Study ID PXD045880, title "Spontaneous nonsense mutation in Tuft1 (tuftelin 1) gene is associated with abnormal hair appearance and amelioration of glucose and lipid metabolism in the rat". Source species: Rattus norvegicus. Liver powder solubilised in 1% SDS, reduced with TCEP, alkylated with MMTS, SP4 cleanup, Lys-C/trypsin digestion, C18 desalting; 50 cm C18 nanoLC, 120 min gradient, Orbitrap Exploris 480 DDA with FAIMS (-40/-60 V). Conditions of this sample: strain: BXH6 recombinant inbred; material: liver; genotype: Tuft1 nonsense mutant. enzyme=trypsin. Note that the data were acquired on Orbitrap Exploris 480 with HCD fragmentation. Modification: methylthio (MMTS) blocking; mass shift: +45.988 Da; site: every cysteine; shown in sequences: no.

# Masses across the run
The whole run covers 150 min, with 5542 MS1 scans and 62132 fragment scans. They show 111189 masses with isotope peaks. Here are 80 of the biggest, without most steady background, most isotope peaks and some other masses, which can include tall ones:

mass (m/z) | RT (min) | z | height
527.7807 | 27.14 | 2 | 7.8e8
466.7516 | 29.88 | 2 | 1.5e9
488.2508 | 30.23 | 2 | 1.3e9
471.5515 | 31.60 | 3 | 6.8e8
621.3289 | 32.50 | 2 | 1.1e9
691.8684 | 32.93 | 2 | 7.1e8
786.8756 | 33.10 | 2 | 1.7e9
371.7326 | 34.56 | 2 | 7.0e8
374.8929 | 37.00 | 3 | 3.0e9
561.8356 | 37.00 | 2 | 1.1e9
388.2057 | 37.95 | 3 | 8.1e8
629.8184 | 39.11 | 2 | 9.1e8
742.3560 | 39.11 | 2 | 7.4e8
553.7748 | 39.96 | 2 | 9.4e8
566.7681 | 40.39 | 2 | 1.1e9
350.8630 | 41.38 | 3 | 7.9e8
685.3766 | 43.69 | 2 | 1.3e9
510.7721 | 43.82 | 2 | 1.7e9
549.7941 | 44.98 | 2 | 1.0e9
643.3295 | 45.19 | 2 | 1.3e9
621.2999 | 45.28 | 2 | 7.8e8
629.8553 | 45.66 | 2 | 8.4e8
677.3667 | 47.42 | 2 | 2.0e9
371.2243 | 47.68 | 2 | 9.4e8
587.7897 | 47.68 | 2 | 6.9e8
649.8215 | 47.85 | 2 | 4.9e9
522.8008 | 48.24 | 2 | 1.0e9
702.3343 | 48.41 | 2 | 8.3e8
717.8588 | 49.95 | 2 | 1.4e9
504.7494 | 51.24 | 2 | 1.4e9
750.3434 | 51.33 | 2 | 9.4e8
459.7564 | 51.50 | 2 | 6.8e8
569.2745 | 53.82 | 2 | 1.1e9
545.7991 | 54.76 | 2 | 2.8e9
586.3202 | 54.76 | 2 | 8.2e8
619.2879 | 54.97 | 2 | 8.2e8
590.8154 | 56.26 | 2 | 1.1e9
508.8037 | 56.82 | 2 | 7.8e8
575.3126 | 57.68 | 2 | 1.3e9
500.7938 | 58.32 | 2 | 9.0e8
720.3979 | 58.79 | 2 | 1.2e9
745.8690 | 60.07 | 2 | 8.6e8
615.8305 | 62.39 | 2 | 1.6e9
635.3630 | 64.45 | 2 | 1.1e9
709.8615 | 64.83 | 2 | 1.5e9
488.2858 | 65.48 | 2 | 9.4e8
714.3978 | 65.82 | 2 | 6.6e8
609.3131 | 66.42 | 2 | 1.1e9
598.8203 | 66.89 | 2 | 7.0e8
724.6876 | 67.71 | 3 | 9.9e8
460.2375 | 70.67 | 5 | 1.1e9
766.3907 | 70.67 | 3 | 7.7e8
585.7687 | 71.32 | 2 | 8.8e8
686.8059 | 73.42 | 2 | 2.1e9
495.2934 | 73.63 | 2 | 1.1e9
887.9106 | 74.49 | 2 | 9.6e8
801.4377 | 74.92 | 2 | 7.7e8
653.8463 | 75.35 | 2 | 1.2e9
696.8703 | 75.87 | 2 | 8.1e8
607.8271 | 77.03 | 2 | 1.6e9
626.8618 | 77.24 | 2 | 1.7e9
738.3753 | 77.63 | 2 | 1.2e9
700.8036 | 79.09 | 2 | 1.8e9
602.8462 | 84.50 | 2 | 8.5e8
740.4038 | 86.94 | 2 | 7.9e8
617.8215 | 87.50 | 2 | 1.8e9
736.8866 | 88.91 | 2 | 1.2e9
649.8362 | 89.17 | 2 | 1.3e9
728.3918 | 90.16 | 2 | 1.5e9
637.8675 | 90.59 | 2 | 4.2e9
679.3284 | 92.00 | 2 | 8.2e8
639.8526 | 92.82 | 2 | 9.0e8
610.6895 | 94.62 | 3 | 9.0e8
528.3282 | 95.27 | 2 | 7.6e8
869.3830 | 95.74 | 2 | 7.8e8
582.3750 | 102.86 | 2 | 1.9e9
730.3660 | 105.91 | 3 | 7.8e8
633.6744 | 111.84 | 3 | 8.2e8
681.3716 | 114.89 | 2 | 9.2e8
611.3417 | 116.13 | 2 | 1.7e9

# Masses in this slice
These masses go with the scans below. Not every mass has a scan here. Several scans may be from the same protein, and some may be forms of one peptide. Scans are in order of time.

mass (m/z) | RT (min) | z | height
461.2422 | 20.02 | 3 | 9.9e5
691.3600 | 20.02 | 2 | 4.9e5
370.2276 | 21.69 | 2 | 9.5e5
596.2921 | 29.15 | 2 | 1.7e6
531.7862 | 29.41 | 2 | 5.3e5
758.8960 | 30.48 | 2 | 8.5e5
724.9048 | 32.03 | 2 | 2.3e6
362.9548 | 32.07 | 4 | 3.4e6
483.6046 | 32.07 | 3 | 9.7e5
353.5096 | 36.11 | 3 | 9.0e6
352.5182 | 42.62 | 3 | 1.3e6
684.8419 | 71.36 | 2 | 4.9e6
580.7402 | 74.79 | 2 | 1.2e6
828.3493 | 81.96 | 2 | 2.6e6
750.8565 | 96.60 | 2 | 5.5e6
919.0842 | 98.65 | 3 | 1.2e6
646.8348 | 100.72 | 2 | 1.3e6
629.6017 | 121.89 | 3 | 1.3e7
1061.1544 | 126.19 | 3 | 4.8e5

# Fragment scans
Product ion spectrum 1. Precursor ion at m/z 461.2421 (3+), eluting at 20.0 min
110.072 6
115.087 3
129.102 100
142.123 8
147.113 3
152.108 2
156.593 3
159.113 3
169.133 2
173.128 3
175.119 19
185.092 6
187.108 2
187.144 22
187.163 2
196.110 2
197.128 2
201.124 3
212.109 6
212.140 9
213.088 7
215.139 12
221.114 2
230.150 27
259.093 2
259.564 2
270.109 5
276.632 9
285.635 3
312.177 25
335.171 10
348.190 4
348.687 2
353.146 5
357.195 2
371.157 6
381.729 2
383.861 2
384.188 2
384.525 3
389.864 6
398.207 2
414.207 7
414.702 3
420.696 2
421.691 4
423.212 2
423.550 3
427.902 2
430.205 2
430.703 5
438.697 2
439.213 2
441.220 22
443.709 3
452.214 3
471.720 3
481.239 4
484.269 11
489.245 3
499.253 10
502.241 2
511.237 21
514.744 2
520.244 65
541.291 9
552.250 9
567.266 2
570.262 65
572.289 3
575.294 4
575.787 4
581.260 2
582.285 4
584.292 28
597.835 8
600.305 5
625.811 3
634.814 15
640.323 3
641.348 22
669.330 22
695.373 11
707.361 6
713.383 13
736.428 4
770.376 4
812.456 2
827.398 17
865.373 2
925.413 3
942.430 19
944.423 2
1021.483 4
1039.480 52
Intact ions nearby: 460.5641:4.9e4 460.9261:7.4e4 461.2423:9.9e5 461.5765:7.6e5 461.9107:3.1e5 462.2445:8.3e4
Fragment assignments: 175.119 [y(1)], 312.177 [y(2)], 156.593 [y(2)^2], 441.220 [y(3)], 221.114 [y(3)^2], 570.262 [y(4)], 285.635 [y(4)^2], 669.330 [y(5)], 335.171 [y(5)^2], 770.376 [y(6)], 827.398 [y(7)], 414.207 [y(7)^2], 942.430 [y(8)], 471.720 [y(8)^2], 1039.480 [y(9)], 520.244 [y(9)^2], 584.292 [y(10)^2], 389.864 [y(10)^3], 634.814 [y(11)^2], 215.139 [b(2)], 713.383 [b(7)], 357.195 [b(7)^2], 812.456 [b(8)], 423.212 [y(3)-18], 212.109 [y(3)-18^2], 552.250 [y(4)-18], 276.632 [y(4)-18^2], 511.237 [y(9)-18^2], 625.811 [y(11)-18^2], 197.128 [b(2)-18], 695.373 [b(7)-18], 348.190 [b(7)-18^2], 187.144 [a(2)], 173.128 [TV-28 internal], 185.092 [PD-28 internal], 201.124 [TV internal], 212.140 [TK-18 internal], 213.088 [PD internal], 230.150 [TK internal], 259.093 [EE internal], 270.109 [PDG internal], 371.157 [PDGT internal], 110.072 [H immonium]
Possible peptides: {"ITKPDGTVEEHR": "almost certain, 99%"}
Protein: HCLS1-associated protein X-1 (Hax1, Q7TSE9)

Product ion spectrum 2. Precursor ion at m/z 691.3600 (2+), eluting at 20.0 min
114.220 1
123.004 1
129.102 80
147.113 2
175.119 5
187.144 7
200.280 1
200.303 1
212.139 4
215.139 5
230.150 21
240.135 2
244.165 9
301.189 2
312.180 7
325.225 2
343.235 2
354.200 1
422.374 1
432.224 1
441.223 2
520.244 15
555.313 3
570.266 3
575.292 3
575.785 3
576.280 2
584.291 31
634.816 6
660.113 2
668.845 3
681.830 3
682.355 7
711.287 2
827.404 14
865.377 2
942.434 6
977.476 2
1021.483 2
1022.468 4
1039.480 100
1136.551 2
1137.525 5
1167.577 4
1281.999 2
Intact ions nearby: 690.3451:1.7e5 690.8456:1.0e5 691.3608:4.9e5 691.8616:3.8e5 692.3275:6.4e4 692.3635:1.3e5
The same neutral mass as scan 1, at another charge and at about the same time. Recurring here: that scan's y(3), y(4), y(7), y(8), y(9), y(9)^2, y(10)^2 and y(11)^2.
Fragment assignments: 175.119 [y(1)], 312.180 [y(2)], 441.223 [y(3)], 570.266 [y(4)], 827.404 [y(7)], 942.434 [y(8)], 1039.480 [y(9)], 520.244 [y(9)^2], 1167.577 [y(10)], 584.291 [y(10)^2], 634.816 [y(11)^2], 215.139 [b(2)], 343.235 [b(3)], 555.313 [b(5)], 1021.483 [y(9)-18], 1022.468 [y(9)-17], 575.292 [y(10)-18^2], 575.785 [y(10)-17^2], 325.225 [b(3)-18], 187.144 [a(2)], 682.355 [p-18^2], 212.139 [TK-18 internal], 230.150 [TK internal]
Possible peptides: {"ITKPDGTVEEHR": "almost certain, 99%"}
Protein: HCLS1-associated protein X-1 (Hax1, Q7TSE9)

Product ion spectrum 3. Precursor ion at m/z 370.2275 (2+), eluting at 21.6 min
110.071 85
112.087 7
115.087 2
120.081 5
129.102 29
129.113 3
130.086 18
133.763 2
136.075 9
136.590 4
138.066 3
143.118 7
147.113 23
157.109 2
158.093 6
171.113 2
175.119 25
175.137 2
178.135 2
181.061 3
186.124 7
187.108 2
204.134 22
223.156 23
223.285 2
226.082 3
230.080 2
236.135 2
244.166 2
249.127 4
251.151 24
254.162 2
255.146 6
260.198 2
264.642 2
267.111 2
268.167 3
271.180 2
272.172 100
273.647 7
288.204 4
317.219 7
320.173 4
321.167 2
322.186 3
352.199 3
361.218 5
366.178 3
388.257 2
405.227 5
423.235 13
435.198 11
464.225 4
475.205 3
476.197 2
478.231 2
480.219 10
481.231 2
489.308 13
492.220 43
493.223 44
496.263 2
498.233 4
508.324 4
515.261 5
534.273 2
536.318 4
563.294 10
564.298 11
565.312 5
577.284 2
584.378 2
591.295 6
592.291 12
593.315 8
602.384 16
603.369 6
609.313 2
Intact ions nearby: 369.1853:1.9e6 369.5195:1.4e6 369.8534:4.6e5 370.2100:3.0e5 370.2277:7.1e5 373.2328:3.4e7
Fragment assignments: 147.113 [y(1)], 204.134 [y(2)], 317.219 [y(3)], 388.257 [y(4)], 489.308 [y(5)], 602.384 [y(6)], 251.151 [b(2)], 352.199 [b(3)], 423.235 [b(4)], 536.318 [b(5)], 129.102 [y(1)-18], 130.086 [y(1)-17], 186.124 [y(2)-18], 187.108 [y(2)-17], 584.378 [y(6)-18], 405.227 [b(4)-18], 223.156 [a(2)], 508.324 [a(5)], 361.218 [p-18^2], 110.071 [H immonium]
Possible peptides: {"HLTALGK": "almost certain, 99%"}
Protein: RNA uridylyltransferase (Tut7, A0A8I6GE00)

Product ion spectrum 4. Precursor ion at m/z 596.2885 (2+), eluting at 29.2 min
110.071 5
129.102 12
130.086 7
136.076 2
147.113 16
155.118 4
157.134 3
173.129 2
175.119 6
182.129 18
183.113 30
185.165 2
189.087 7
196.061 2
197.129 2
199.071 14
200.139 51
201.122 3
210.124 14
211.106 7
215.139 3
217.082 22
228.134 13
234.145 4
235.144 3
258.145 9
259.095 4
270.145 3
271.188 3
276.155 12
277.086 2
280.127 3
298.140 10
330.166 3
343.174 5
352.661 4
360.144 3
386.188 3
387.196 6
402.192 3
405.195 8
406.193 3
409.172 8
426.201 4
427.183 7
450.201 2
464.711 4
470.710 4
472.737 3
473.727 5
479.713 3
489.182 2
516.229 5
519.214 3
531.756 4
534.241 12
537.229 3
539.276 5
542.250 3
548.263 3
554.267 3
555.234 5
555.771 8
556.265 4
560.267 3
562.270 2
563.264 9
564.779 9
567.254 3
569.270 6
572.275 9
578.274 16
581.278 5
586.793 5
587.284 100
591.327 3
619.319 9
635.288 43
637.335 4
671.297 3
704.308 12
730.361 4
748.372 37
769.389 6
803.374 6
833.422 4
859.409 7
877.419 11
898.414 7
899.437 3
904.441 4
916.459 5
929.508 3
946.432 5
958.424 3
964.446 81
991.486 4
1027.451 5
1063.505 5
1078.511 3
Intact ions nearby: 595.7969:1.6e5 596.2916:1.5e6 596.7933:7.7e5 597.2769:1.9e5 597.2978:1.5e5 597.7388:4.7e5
Fragment assignments: 147.113 [y(1)], 276.155 [y(2)], 405.195 [y(3)], 534.241 [y(4)], 635.288 [y(5)], 748.372 [y(6)], 877.419 [y(7)], 964.446 [y(8)], 1063.505 [y(9)], 228.134 [b(2)], 129.102 [y(1)-18], 130.086 [y(1)-17], 258.145 [y(2)-18], 516.229 [y(4)-18], 730.361 [y(6)-18], 859.409 [y(7)-18], 946.432 [y(8)-18], 210.124 [b(2)-18], 211.106 [b(2)-17], 298.140 [b(3)-17], 426.201 [b(4)-18], 427.183 [b(4)-17], 898.414 [b(8)-18], 1027.451 [b(9)-18], 200.139 [a(2)], 587.284 [p-18^2], 189.087 [SE-28 internal], 197.129 [LT-18 internal], 199.071 [SE-18 internal], 215.139 [LT internal], 217.082 [SE internal], 259.095 [EE internal], 330.166 [SEL internal], 489.182 [TEEE internal]
Possible peptides: {"QVSELTEEEK": "almost certain, 99%"}
Protein: Small ribosomal subunit protein uS7m (Mrps7, Q5I0K8)

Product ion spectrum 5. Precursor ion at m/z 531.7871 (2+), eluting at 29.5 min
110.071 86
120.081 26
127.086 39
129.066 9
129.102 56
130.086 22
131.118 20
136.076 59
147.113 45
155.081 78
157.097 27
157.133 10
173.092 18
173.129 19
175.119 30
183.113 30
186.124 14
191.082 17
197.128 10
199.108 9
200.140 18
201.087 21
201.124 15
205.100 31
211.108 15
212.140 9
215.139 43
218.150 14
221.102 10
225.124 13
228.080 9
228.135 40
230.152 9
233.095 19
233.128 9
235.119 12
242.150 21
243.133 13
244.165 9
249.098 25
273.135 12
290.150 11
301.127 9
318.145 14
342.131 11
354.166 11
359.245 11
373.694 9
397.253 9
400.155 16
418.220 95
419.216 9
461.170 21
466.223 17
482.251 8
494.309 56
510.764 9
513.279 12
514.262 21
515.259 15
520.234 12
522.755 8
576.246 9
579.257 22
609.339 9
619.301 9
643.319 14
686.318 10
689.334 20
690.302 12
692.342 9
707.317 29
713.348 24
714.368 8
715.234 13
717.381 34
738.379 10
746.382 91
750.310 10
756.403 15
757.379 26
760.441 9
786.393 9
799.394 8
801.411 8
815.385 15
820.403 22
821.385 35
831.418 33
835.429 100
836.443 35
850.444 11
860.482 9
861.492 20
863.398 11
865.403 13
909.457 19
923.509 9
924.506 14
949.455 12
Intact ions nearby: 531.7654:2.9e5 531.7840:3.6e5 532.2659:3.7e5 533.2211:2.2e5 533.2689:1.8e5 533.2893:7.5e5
Fragment assignments: 147.113 [y(1)], 397.253 [y(3)], 494.309 [y(4)], 609.339 [y(5)], 738.379 [y(6)], 835.429 [y(7)], 418.220 [y(7)^2], 228.135 [b(2)], 129.102 [y(1)-18], 130.086 [y(1)-17], 211.108 [b(2)-17], 200.140 [a(2)], 342.131 [PED internal], 576.246 [PEDPH internal], 110.071 [H immonium]
Possible peptides: {"LNPEDPHLK": "almost certain, 99%"}
Protein: Interferon-induced protein with tetratricopeptide repeats 1B-like (Ifit1bl, A0ABK0L9D4)

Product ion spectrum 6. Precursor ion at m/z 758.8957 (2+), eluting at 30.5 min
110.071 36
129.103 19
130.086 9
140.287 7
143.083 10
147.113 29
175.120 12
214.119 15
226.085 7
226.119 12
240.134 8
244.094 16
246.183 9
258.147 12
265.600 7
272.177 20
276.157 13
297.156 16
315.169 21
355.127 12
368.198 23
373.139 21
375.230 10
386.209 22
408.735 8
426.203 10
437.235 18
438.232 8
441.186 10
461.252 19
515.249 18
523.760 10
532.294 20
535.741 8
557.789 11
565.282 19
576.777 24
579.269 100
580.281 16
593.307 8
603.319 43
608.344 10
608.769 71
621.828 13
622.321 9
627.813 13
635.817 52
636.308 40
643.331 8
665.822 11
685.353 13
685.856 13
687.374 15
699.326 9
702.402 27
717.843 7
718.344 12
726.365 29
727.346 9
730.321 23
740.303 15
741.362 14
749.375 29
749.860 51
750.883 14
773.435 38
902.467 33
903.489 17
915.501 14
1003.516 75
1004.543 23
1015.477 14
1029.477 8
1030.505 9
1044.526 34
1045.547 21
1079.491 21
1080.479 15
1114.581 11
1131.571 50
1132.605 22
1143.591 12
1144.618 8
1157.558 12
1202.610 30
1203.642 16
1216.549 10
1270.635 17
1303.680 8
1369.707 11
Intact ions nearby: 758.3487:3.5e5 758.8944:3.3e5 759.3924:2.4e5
Fragment assignments: 175.120 [y(1)], 461.252 [y(5)], 532.294 [y(6)], 603.319 [y(7)], 702.402 [y(8)], 773.435 [y(9)], 902.467 [y(10)], 1003.516 [y(11)], 1131.571 [y(12)], 1202.610 [y(13)], 1303.680 [y(14)], 143.083 [b(2)], 214.119 [b(3)], 315.169 [b(4)], 386.209 [b(5)], 515.249 [y(6)-17], 685.353 [y(8)-17], 1114.581 [y(12)-17], 557.789 [y(12)-17^2], 593.307 [y(13)-17^2], 643.331 [y(14)-18^2], 297.156 [b(4)-18], 368.198 [b(5)-18], 727.346 [b(8)-17]
Possible peptides: {"AAATAQTEAVAAGGTAR": "almost certain, 99%"}
Protein: 3'-5' exoribonuclease HELZ2 (Helz2, D4ADC2)

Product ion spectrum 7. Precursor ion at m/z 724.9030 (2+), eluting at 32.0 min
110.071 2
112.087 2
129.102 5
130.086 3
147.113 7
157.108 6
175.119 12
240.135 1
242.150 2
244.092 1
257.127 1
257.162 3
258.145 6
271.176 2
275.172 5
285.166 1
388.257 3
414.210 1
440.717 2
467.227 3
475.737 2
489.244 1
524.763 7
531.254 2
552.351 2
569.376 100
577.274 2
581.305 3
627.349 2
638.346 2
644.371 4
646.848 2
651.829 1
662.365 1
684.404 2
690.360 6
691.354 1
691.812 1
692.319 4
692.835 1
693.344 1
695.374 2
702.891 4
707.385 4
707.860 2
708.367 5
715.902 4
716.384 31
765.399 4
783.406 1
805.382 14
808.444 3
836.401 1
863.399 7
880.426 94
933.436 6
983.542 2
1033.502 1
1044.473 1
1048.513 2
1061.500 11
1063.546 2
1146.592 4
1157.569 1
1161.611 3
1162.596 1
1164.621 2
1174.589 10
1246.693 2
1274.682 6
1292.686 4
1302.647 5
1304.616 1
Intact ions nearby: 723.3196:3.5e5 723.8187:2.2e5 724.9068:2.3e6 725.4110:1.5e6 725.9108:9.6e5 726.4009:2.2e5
Fragment assignments: 175.119 [y(1)], 569.376 [y(5)], 684.404 [y(6)], 1164.621 [y(10)], 1292.686 [y(11)], 646.848 [y(11)^2], 285.166 [b(2)], 765.399 [b(6)], 880.426 [b(7)], 440.717 [b(7)^2], 489.244 [b(8)^2], 1048.513 [b(9)], 524.763 [b(9)^2], 1161.611 [b(10)], 581.305 [b(10)^2], 1274.682 [b(11)], 157.108 [y(1)-18], 271.176 [y(2)-17], 552.351 [y(5)-17], 638.346 [y(11)-17^2], 863.399 [b(7)-17], 1246.693 [a(11)], 715.902 [p-18^2], 716.384 [p-17^2], 110.071 [H immonium], 112.087 [R-17 immonium]
Possible peptides: {"RQTHIEDPALIR": "almost certain, 99%"}
Protein: NADH dehydrogenase [ubiquinone] 1 beta subcomplex subunit 4 (Ndufb4, A0A8I5ZPY8)
Probably co-isolated: RQEYLDQQLQK, 2+, precursor 724.87. Ions: 147.113 [y(1)], 275.172 [y(2)], 388.257 [y(3)], 414.210 [b(3)], 577.274 [b(4)], 644.371 [y(5)], 690.360 [b(5)], 805.382 [b(6)], 933.436 [b(7)], 1061.500 [b(8)], 1174.589 [b(9)], 1302.647 [b(10)]

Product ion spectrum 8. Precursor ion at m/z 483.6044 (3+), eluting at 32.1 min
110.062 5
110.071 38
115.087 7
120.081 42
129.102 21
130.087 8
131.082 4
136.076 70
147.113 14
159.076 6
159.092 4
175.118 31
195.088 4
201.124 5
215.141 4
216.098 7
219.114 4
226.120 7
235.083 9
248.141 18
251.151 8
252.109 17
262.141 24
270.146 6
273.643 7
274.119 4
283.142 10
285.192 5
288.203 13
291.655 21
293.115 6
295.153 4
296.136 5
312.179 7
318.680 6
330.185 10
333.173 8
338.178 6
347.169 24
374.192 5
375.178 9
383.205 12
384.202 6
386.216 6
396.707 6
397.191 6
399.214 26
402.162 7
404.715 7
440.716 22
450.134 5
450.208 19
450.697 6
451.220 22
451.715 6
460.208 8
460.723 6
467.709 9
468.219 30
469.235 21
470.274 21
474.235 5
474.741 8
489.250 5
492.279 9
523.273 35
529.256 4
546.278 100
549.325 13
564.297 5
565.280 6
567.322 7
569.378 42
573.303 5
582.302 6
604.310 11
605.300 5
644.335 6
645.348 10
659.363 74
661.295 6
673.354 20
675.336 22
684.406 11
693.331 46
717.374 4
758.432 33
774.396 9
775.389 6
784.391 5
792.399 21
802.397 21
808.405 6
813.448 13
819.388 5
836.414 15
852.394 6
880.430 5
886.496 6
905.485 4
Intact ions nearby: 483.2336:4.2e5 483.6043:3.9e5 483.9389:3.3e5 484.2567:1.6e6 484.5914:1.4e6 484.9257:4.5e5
Same neutral mass as scan 7, at another charge and at about the same time. Recurring here: scan 7's b(7), b(7)^2, b(8)^2, y(1), y(5) and y(6).
Fragment assignments: 175.118 [y(1)], 288.203 [y(2)], 569.378 [y(5)], 285.192 [y(5)^2], 684.406 [y(6)], 813.448 [y(7)], 386.216 [b(3)], 523.273 [b(4)], 262.141 [b(4)^2], 318.680 [b(5)^2], 383.205 [b(6)^2], 880.430 [b(7)], 440.716 [b(7)^2], 489.250 [b(8)^2], 110.071 [H immonium]
Possible peptides: {"RQTHIEDPALIR": "almost certain, 99%"}
Protein: NADH dehydrogenase [ubiquinone] 1 beta subcomplex subunit 4 (Ndufb4, A0A8I5ZPY8)
Probably co-isolated: ASHTAPQVLFSHR, 3+, precursor 484.26. Ions: 159.076 [b(2)], 296.136 [b(3)], 312.179 [y(2)], 468.219 [b(5)], 546.278 [y(4)], 659.363 [y(5)], 693.331 [b(7)], 758.432 [y(6)], 792.399 [b(8)], 886.496 [y(7)], 905.485 [b(9)]

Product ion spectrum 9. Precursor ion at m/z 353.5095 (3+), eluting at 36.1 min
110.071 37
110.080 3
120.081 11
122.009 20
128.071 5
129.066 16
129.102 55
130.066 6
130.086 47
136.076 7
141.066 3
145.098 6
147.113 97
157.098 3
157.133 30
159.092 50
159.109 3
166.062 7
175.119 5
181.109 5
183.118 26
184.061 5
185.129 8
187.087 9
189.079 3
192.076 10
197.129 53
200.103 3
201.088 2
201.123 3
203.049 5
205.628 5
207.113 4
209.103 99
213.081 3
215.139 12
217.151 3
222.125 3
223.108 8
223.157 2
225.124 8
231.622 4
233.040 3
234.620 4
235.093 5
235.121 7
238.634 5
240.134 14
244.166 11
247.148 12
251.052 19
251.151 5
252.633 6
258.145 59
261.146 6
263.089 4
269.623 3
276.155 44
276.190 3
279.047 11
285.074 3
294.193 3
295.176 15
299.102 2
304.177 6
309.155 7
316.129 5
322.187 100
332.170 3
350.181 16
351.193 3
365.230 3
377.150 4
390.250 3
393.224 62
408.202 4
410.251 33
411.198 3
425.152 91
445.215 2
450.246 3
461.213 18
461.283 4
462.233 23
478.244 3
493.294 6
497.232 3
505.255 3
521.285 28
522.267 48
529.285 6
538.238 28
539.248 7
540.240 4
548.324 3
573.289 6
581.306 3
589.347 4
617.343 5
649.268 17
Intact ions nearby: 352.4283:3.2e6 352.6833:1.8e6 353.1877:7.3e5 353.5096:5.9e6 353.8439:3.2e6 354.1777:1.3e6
Fragment assignments: 147.113 [y(1)], 276.155 [y(2)], 425.152 [y(3)], 213.081 [y(3)^2], 538.238 [y(4)], 269.623 [y(4)^2], 209.103 [b(2)], 322.187 [b(3)], 393.224 [b(4)], 521.285 [b(5)], 261.146 [b(5)^2], 129.102 [y(1)-18], 130.086 [y(1)-17], 258.145 [y(2)-18], 130.066 [y(2)-17^2], 649.268 [y(5)-17], 304.177 [b(3)-18], 252.633 [b(5)-17^2], 617.343 [b(6)-17], 181.109 [a(2)], 294.193 [a(3)], 365.230 [a(4)], 157.133 [IA-28 internal], 185.129 [IA internal], 200.103 [AQ internal], 223.157 [HI-28 internal], 235.093 [LC-28 internal], 251.052 [CE-28 internal], 251.151 [HI internal], 263.089 [LC internal], 279.047 [CE internal], 450.246 [HIAQ internal], 110.071 [H immonium]
Possible peptides: {"AHIAQLCEK": "almost certain, 99%"}
Protein: Clathrin heavy chain 1 (Cltc, P11442)

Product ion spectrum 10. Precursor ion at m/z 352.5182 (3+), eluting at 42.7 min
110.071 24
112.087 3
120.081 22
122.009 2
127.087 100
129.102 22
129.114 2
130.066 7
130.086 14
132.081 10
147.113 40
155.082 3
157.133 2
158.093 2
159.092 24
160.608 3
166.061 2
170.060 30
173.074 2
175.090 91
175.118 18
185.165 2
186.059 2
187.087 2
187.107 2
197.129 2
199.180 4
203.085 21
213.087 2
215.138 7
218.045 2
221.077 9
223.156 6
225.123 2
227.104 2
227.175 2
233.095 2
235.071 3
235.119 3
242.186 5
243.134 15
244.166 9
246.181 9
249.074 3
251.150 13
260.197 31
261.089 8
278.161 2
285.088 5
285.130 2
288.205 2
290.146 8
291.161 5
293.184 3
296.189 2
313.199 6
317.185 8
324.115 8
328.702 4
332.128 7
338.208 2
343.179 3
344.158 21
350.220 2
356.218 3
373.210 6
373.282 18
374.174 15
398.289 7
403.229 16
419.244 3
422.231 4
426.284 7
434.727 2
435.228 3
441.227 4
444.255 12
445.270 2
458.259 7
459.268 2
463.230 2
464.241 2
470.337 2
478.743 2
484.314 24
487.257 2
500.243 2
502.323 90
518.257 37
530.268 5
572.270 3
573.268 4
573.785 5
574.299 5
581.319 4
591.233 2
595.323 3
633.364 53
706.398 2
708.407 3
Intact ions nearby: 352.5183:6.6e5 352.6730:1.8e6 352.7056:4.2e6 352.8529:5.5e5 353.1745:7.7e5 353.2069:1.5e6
Fragment assignments: 147.113 [y(1)], 246.181 [y(2)], 458.259 [y(4)], 595.323 [y(5)], 708.407 [y(6)], 478.743 [y(8)^2], 249.074 [b(2)], 129.102 [y(1)-18], 130.086 [y(1)-17], 441.227 [y(4)-17], 221.077 [a(2)], 110.071 [H immonium]
Possible peptides: {"VCVLHPDVK": "highly likely, 90%"}
Protein: Putative GTP-binding protein 6 (Gtpbp6, A0A8I5ZU18)

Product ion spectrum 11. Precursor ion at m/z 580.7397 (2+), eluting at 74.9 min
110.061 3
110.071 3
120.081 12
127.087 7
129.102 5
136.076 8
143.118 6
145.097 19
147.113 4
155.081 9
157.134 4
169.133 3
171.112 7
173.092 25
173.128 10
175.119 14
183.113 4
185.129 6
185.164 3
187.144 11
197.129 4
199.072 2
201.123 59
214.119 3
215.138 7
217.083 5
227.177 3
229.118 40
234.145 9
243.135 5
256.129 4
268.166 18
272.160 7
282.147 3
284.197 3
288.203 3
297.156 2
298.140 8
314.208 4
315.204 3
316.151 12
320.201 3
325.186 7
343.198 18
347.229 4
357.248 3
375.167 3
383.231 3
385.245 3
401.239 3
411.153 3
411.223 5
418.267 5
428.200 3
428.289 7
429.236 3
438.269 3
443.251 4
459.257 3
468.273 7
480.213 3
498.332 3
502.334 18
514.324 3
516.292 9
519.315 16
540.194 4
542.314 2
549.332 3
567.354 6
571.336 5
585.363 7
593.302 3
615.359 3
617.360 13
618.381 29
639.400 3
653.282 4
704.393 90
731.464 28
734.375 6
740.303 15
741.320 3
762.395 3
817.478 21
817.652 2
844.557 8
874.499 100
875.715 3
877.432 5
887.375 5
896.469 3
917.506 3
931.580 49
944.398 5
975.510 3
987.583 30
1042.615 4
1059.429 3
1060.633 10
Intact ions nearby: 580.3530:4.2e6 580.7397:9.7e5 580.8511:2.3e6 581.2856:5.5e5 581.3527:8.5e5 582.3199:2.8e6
Fragment assignments: 175.119 [y(1)], 540.194 [y(4)], 653.282 [y(5)], 740.303 [y(6)], 887.375 [y(7)], 944.398 [y(8)], 1059.429 [y(9)], 217.083 [b(2)], 199.072 [b(2)-18], 120.081 [F immonium]
Possible peptides: {"TDGFSLDTCR": "highly likely, 90%"}
Protein: a variant or close relative of Calpain small subunit 1 (Capns1, Q64537)
Probably co-isolated: VESLLVTAISK, 2+, precursor 580.35. Ions: 147.113 [y(1)], 229.118 [b(2)], 234.145 [y(2)], 316.151 [b(3)], 347.229 [y(3)], 418.267 [y(4)], 429.236 [b(4)], 519.315 [y(5)], 618.381 [y(6)], 731.464 [y(7)], 844.557 [y(8)], 931.580 [y(9)], 1060.633 [y(10)]

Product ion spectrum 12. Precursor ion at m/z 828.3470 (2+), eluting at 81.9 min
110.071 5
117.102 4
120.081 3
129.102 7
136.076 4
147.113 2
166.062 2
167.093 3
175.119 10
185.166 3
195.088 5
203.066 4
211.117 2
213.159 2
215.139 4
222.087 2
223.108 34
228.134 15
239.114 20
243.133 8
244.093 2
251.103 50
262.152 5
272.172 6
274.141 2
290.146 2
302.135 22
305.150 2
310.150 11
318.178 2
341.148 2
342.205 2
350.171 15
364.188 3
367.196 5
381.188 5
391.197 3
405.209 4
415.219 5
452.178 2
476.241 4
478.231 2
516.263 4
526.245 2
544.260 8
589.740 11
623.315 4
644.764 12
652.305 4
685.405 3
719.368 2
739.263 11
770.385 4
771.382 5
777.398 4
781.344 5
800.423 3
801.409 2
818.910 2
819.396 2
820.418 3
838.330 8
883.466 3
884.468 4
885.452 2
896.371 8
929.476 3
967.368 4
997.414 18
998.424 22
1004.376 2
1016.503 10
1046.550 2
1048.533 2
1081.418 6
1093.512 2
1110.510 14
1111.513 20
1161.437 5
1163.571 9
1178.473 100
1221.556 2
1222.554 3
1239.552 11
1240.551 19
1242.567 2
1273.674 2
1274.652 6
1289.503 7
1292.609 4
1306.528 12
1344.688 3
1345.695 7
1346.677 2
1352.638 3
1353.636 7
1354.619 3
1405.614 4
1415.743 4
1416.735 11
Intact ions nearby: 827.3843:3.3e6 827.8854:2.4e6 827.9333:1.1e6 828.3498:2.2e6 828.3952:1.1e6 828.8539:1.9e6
Fragment assignments: 175.119 [y(1)], 290.146 [y(2)], 739.263 [y(5)], 838.330 [y(6)], 967.368 [y(7)], 1081.418 [y(8)], 1178.473 [y(9)], 589.740 [y(9)^2], 1306.528 [y(10)], 251.103 [b(2)], 350.171 [b(3)], 478.231 [b(4)], 1161.437 [y(9)-17], 1289.503 [y(10)-17], 644.764 [y(10)-18^2], 223.108 [a(2)], 228.134 [VQ internal], 244.093 [NE internal], 341.148 [PNE internal], 391.197 [YVQ internal], 136.076 [Y immonium]
Possible peptides: {"SYVQPNEVCNWDR": "highly likely, 90%"}
Protein: Myeloid-associated differentiation marker (Myadm, Q6VBQ5)

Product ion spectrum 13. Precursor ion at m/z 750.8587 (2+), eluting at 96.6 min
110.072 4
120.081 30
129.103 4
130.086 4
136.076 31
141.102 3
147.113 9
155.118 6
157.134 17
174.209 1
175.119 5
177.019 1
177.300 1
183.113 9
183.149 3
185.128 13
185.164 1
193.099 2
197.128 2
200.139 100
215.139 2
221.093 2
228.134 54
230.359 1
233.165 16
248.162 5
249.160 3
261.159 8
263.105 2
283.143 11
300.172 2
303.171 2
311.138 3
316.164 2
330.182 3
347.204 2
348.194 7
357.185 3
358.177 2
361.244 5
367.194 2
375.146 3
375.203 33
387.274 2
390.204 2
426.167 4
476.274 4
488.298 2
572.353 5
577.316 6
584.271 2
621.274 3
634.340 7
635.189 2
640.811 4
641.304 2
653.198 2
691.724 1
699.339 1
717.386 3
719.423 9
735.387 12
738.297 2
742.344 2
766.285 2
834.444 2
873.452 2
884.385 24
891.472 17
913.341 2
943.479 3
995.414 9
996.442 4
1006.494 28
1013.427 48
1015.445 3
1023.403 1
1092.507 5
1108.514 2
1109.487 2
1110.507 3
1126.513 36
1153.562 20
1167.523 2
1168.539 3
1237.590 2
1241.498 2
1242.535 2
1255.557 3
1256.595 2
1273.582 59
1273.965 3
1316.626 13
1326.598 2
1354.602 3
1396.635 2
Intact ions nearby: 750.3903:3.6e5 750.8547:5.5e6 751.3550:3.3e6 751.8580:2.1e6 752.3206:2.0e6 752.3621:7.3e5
Fragment assignments: 147.113 [y(1)], 248.162 [y(2)], 361.244 [y(3)], 476.274 [y(4)], 577.316 [y(5)], 634.340 [y(6)], 735.387 [y(7)], 884.385 [y(8)], 1013.427 [y(9)], 1126.513 [y(10)], 1273.582 [y(11)], 228.134 [b(2)], 375.203 [b(3)], 1354.602 [b(12)], 129.103 [y(1)-18], 130.086 [y(1)-17], 995.414 [y(9)-18], 1109.487 [y(10)-17], 358.177 [b(3)-17], 200.139 [a(2)], 347.204 [a(3)], 1326.598 [a(12)], 742.344 [p-17^2], 197.128 [LT-18 internal], 215.139 [LT internal], 233.165 [IF-28 internal], 261.159 [IF internal], 390.204 [FIE internal], 120.081 [F immonium]
Possible peptides: {"NIFIECTGTDLTK": "almost certain, 99%"}
Protein: Phenylalanine--tRNA ligase beta subunit (Farsb, Q68FT7)
Probably co-isolated: AIYFDGDFGQIVR, 2+, precursor 750.88. Ions: 175.119 [y(1)], 185.128 [b(2)], 348.194 [b(3)], 387.274 [y(3)], 572.353 [y(5)], 719.423 [y(6)], 834.444 [y(7)], 891.472 [y(8)], 1006.494 [y(9)], 1153.562 [y(10)], 1316.626 [y(11)]

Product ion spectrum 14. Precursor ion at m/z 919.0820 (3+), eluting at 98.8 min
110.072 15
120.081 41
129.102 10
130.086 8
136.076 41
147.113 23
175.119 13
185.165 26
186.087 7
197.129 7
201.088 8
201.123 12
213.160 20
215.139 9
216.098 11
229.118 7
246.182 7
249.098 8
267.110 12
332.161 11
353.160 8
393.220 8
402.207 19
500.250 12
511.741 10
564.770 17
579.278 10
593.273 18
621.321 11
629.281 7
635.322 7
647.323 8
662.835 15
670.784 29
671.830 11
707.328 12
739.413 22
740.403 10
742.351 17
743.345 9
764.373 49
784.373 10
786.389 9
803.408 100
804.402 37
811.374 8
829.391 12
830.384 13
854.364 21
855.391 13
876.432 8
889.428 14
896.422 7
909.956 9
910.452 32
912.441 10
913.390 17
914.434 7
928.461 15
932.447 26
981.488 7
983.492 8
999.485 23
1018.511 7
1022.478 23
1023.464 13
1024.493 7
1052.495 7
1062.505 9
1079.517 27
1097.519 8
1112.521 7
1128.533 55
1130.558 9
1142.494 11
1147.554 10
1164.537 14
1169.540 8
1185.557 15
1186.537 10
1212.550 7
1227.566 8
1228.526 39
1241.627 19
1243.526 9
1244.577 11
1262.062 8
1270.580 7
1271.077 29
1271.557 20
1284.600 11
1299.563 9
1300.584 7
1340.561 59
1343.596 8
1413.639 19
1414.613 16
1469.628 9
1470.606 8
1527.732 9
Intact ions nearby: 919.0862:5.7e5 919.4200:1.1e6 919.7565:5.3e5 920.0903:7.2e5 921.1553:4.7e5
Fragment assignments: 147.113 [y(1)], 246.182 [y(2)], 393.220 [y(3)], 635.322 [y(5)], 803.408 [y(7)], 402.207 [y(7)^2], 932.447 [y(8)], 1079.517 [y(9)], 1228.526 [y(10)], 1299.563 [y(11)], 742.351 [b(6)], 829.391 [b(7)], 928.461 [b(8)], 999.485 [b(9)], 500.250 [b(9)^2], 1128.533 [b(10)], 564.770 [b(10)^2], 1241.627 [b(11)], 621.321 [b(11)^2], 671.830 [b(12)^2], 1527.732 [b(14)], 764.373 [b(14)^2], 129.102 [y(1)-18], 130.086 [y(1)-17], 739.413 [y(7)-64], 786.389 [y(7)-17], 914.434 [y(8)-18], 1062.505 [y(9)-17], 811.374 [b(7)-18], 910.452 [b(8)-18], 981.488 [b(9)-18], 662.835 [b(12)-18^2], 186.087 [NA internal], 197.129 [IT-18 internal], 201.088 [AE internal], 201.123 [LS internal], 215.139 [IT internal], 216.098 [TN internal], 249.098 [HE-18 internal], 267.110 [HE internal], 110.072 [H immonium], 120.081 [F immonium], 136.076 [Y immonium]
Possible peptides: {"AYHEQLSVAEITNACFEPANQM[+15.9949]VK": "highly likely, 90%"}
Protein: Tubulin alpha-1A chain (Tuba1a, P68370) (or a close relative)

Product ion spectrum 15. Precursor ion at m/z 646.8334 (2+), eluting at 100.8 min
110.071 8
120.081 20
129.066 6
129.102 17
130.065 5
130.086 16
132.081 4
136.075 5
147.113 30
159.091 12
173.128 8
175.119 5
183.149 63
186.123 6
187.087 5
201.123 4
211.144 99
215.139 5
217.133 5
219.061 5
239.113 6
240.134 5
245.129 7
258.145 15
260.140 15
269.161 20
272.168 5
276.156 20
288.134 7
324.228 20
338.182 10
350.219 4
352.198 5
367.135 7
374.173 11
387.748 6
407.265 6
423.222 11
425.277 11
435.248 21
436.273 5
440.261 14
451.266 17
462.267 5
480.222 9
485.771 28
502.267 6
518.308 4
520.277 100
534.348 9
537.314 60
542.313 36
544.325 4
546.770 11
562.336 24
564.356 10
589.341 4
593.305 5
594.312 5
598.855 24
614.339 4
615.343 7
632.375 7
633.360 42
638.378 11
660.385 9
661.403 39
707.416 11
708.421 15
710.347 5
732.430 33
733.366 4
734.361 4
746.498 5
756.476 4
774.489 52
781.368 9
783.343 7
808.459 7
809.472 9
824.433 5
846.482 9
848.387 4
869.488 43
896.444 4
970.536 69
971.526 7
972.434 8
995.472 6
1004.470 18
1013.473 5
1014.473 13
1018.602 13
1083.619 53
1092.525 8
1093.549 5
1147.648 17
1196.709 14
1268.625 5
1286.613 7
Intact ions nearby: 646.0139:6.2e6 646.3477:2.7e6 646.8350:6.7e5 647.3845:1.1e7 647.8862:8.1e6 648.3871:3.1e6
Fragment assignments: 175.119 [y(1)], 272.168 [y(2)], 518.308 [y(4)], 589.341 [y(5)], 660.385 [y(6)], 846.482 [y(8)], 995.472 [y(9)], 1092.525 [y(10)], 546.770 [y(10)^2], 201.123 [b(2)], 594.312 [y(11)-18^2], 173.128 [a(2)], 120.081 [F immonium]
Possible peptides: {"SIPCSVAAFVPR": "highly likely, 90%"}
Protein: 3-oxoacyl-[acyl-carrier-protein] synthase, mitochondrial (Oxsm, G3V6R7)

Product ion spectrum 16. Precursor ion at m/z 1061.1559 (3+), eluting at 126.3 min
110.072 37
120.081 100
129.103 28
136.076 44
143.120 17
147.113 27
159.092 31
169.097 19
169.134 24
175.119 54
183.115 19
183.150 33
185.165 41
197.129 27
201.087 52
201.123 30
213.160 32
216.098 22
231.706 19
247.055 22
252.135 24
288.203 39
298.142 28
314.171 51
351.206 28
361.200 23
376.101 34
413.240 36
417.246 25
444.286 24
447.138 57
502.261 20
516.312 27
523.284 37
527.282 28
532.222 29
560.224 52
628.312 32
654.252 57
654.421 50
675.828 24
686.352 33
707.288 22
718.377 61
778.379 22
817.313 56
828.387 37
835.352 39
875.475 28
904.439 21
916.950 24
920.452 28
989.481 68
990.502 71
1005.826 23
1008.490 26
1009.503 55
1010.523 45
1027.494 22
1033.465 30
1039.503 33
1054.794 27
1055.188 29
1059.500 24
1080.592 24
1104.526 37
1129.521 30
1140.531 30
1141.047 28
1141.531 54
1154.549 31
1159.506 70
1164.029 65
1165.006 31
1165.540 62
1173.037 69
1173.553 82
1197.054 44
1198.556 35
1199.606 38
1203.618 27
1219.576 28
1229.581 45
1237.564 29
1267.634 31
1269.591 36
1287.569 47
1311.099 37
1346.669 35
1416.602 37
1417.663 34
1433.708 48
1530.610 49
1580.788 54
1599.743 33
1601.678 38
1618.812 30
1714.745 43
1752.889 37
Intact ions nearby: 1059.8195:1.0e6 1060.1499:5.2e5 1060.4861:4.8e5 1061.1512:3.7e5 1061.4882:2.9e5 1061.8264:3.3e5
Fragment assignments: 175.119 [y(1)], 361.200 [y(2)], 654.252 [y(5)], 817.313 [y(6)], 1530.610 [y(12)], 1714.745 [y(14)], 201.087 [b(2)], 314.171 [b(3)], 413.240 [b(4)], 527.282 [b(5)], 828.387 [b(7)], 1580.788 [b(14)], 136.076 [Y immonium], 159.092 [W immonium]
Possible peptides: {"EALVNWDPVDQTVLANEQVNEYGCSWR": "highly likely, 90%"}
Protein: leucine--tRNA ligase (Lars2, A0A8I5ZU78)

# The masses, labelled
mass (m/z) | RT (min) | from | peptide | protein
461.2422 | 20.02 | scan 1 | ITKPDGTVEEHR | Hax1
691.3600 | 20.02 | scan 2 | ITKPDGTVEEHR | Hax1
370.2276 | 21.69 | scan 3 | HLTALGK | Tut7
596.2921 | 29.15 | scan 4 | QVSELTEEEK | Mrps7
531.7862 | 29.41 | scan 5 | LNPEDPHLK | Ifit1bl
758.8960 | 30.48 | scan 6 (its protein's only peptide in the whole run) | AAATAQTEAVAAGGTAR | Helz2 (rests on one peptide)
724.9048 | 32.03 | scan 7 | RQTHIEDPALIR | Ndufb4
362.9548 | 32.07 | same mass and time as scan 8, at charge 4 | RQTHIEDPALIR | Ndufb4
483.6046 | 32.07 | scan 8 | RQTHIEDPALIR | Ndufb4
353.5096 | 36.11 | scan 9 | AHIAQLCEK | Cltc
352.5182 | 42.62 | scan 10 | VCVLHPDVK | Gtpbp6
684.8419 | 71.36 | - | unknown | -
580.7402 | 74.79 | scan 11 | TDGFSLDTCR | a variant or close relative of Capns1
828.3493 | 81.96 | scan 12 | SYVQPNEVCNWDR | Myadm
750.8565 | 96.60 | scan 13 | NIFIECTGTDLTK | Farsb
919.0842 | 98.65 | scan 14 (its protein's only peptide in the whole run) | AYHEQLSVAEITNACFEPANQM[+15.9949]VK | Tuba1a (or a close relative) (rests on one peptide)
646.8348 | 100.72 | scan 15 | SIPCSVAAFVPR | Oxsm
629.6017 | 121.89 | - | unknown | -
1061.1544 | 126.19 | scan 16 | EALVNWDPVDQTVLANEQVNEYGCSWR | Lars2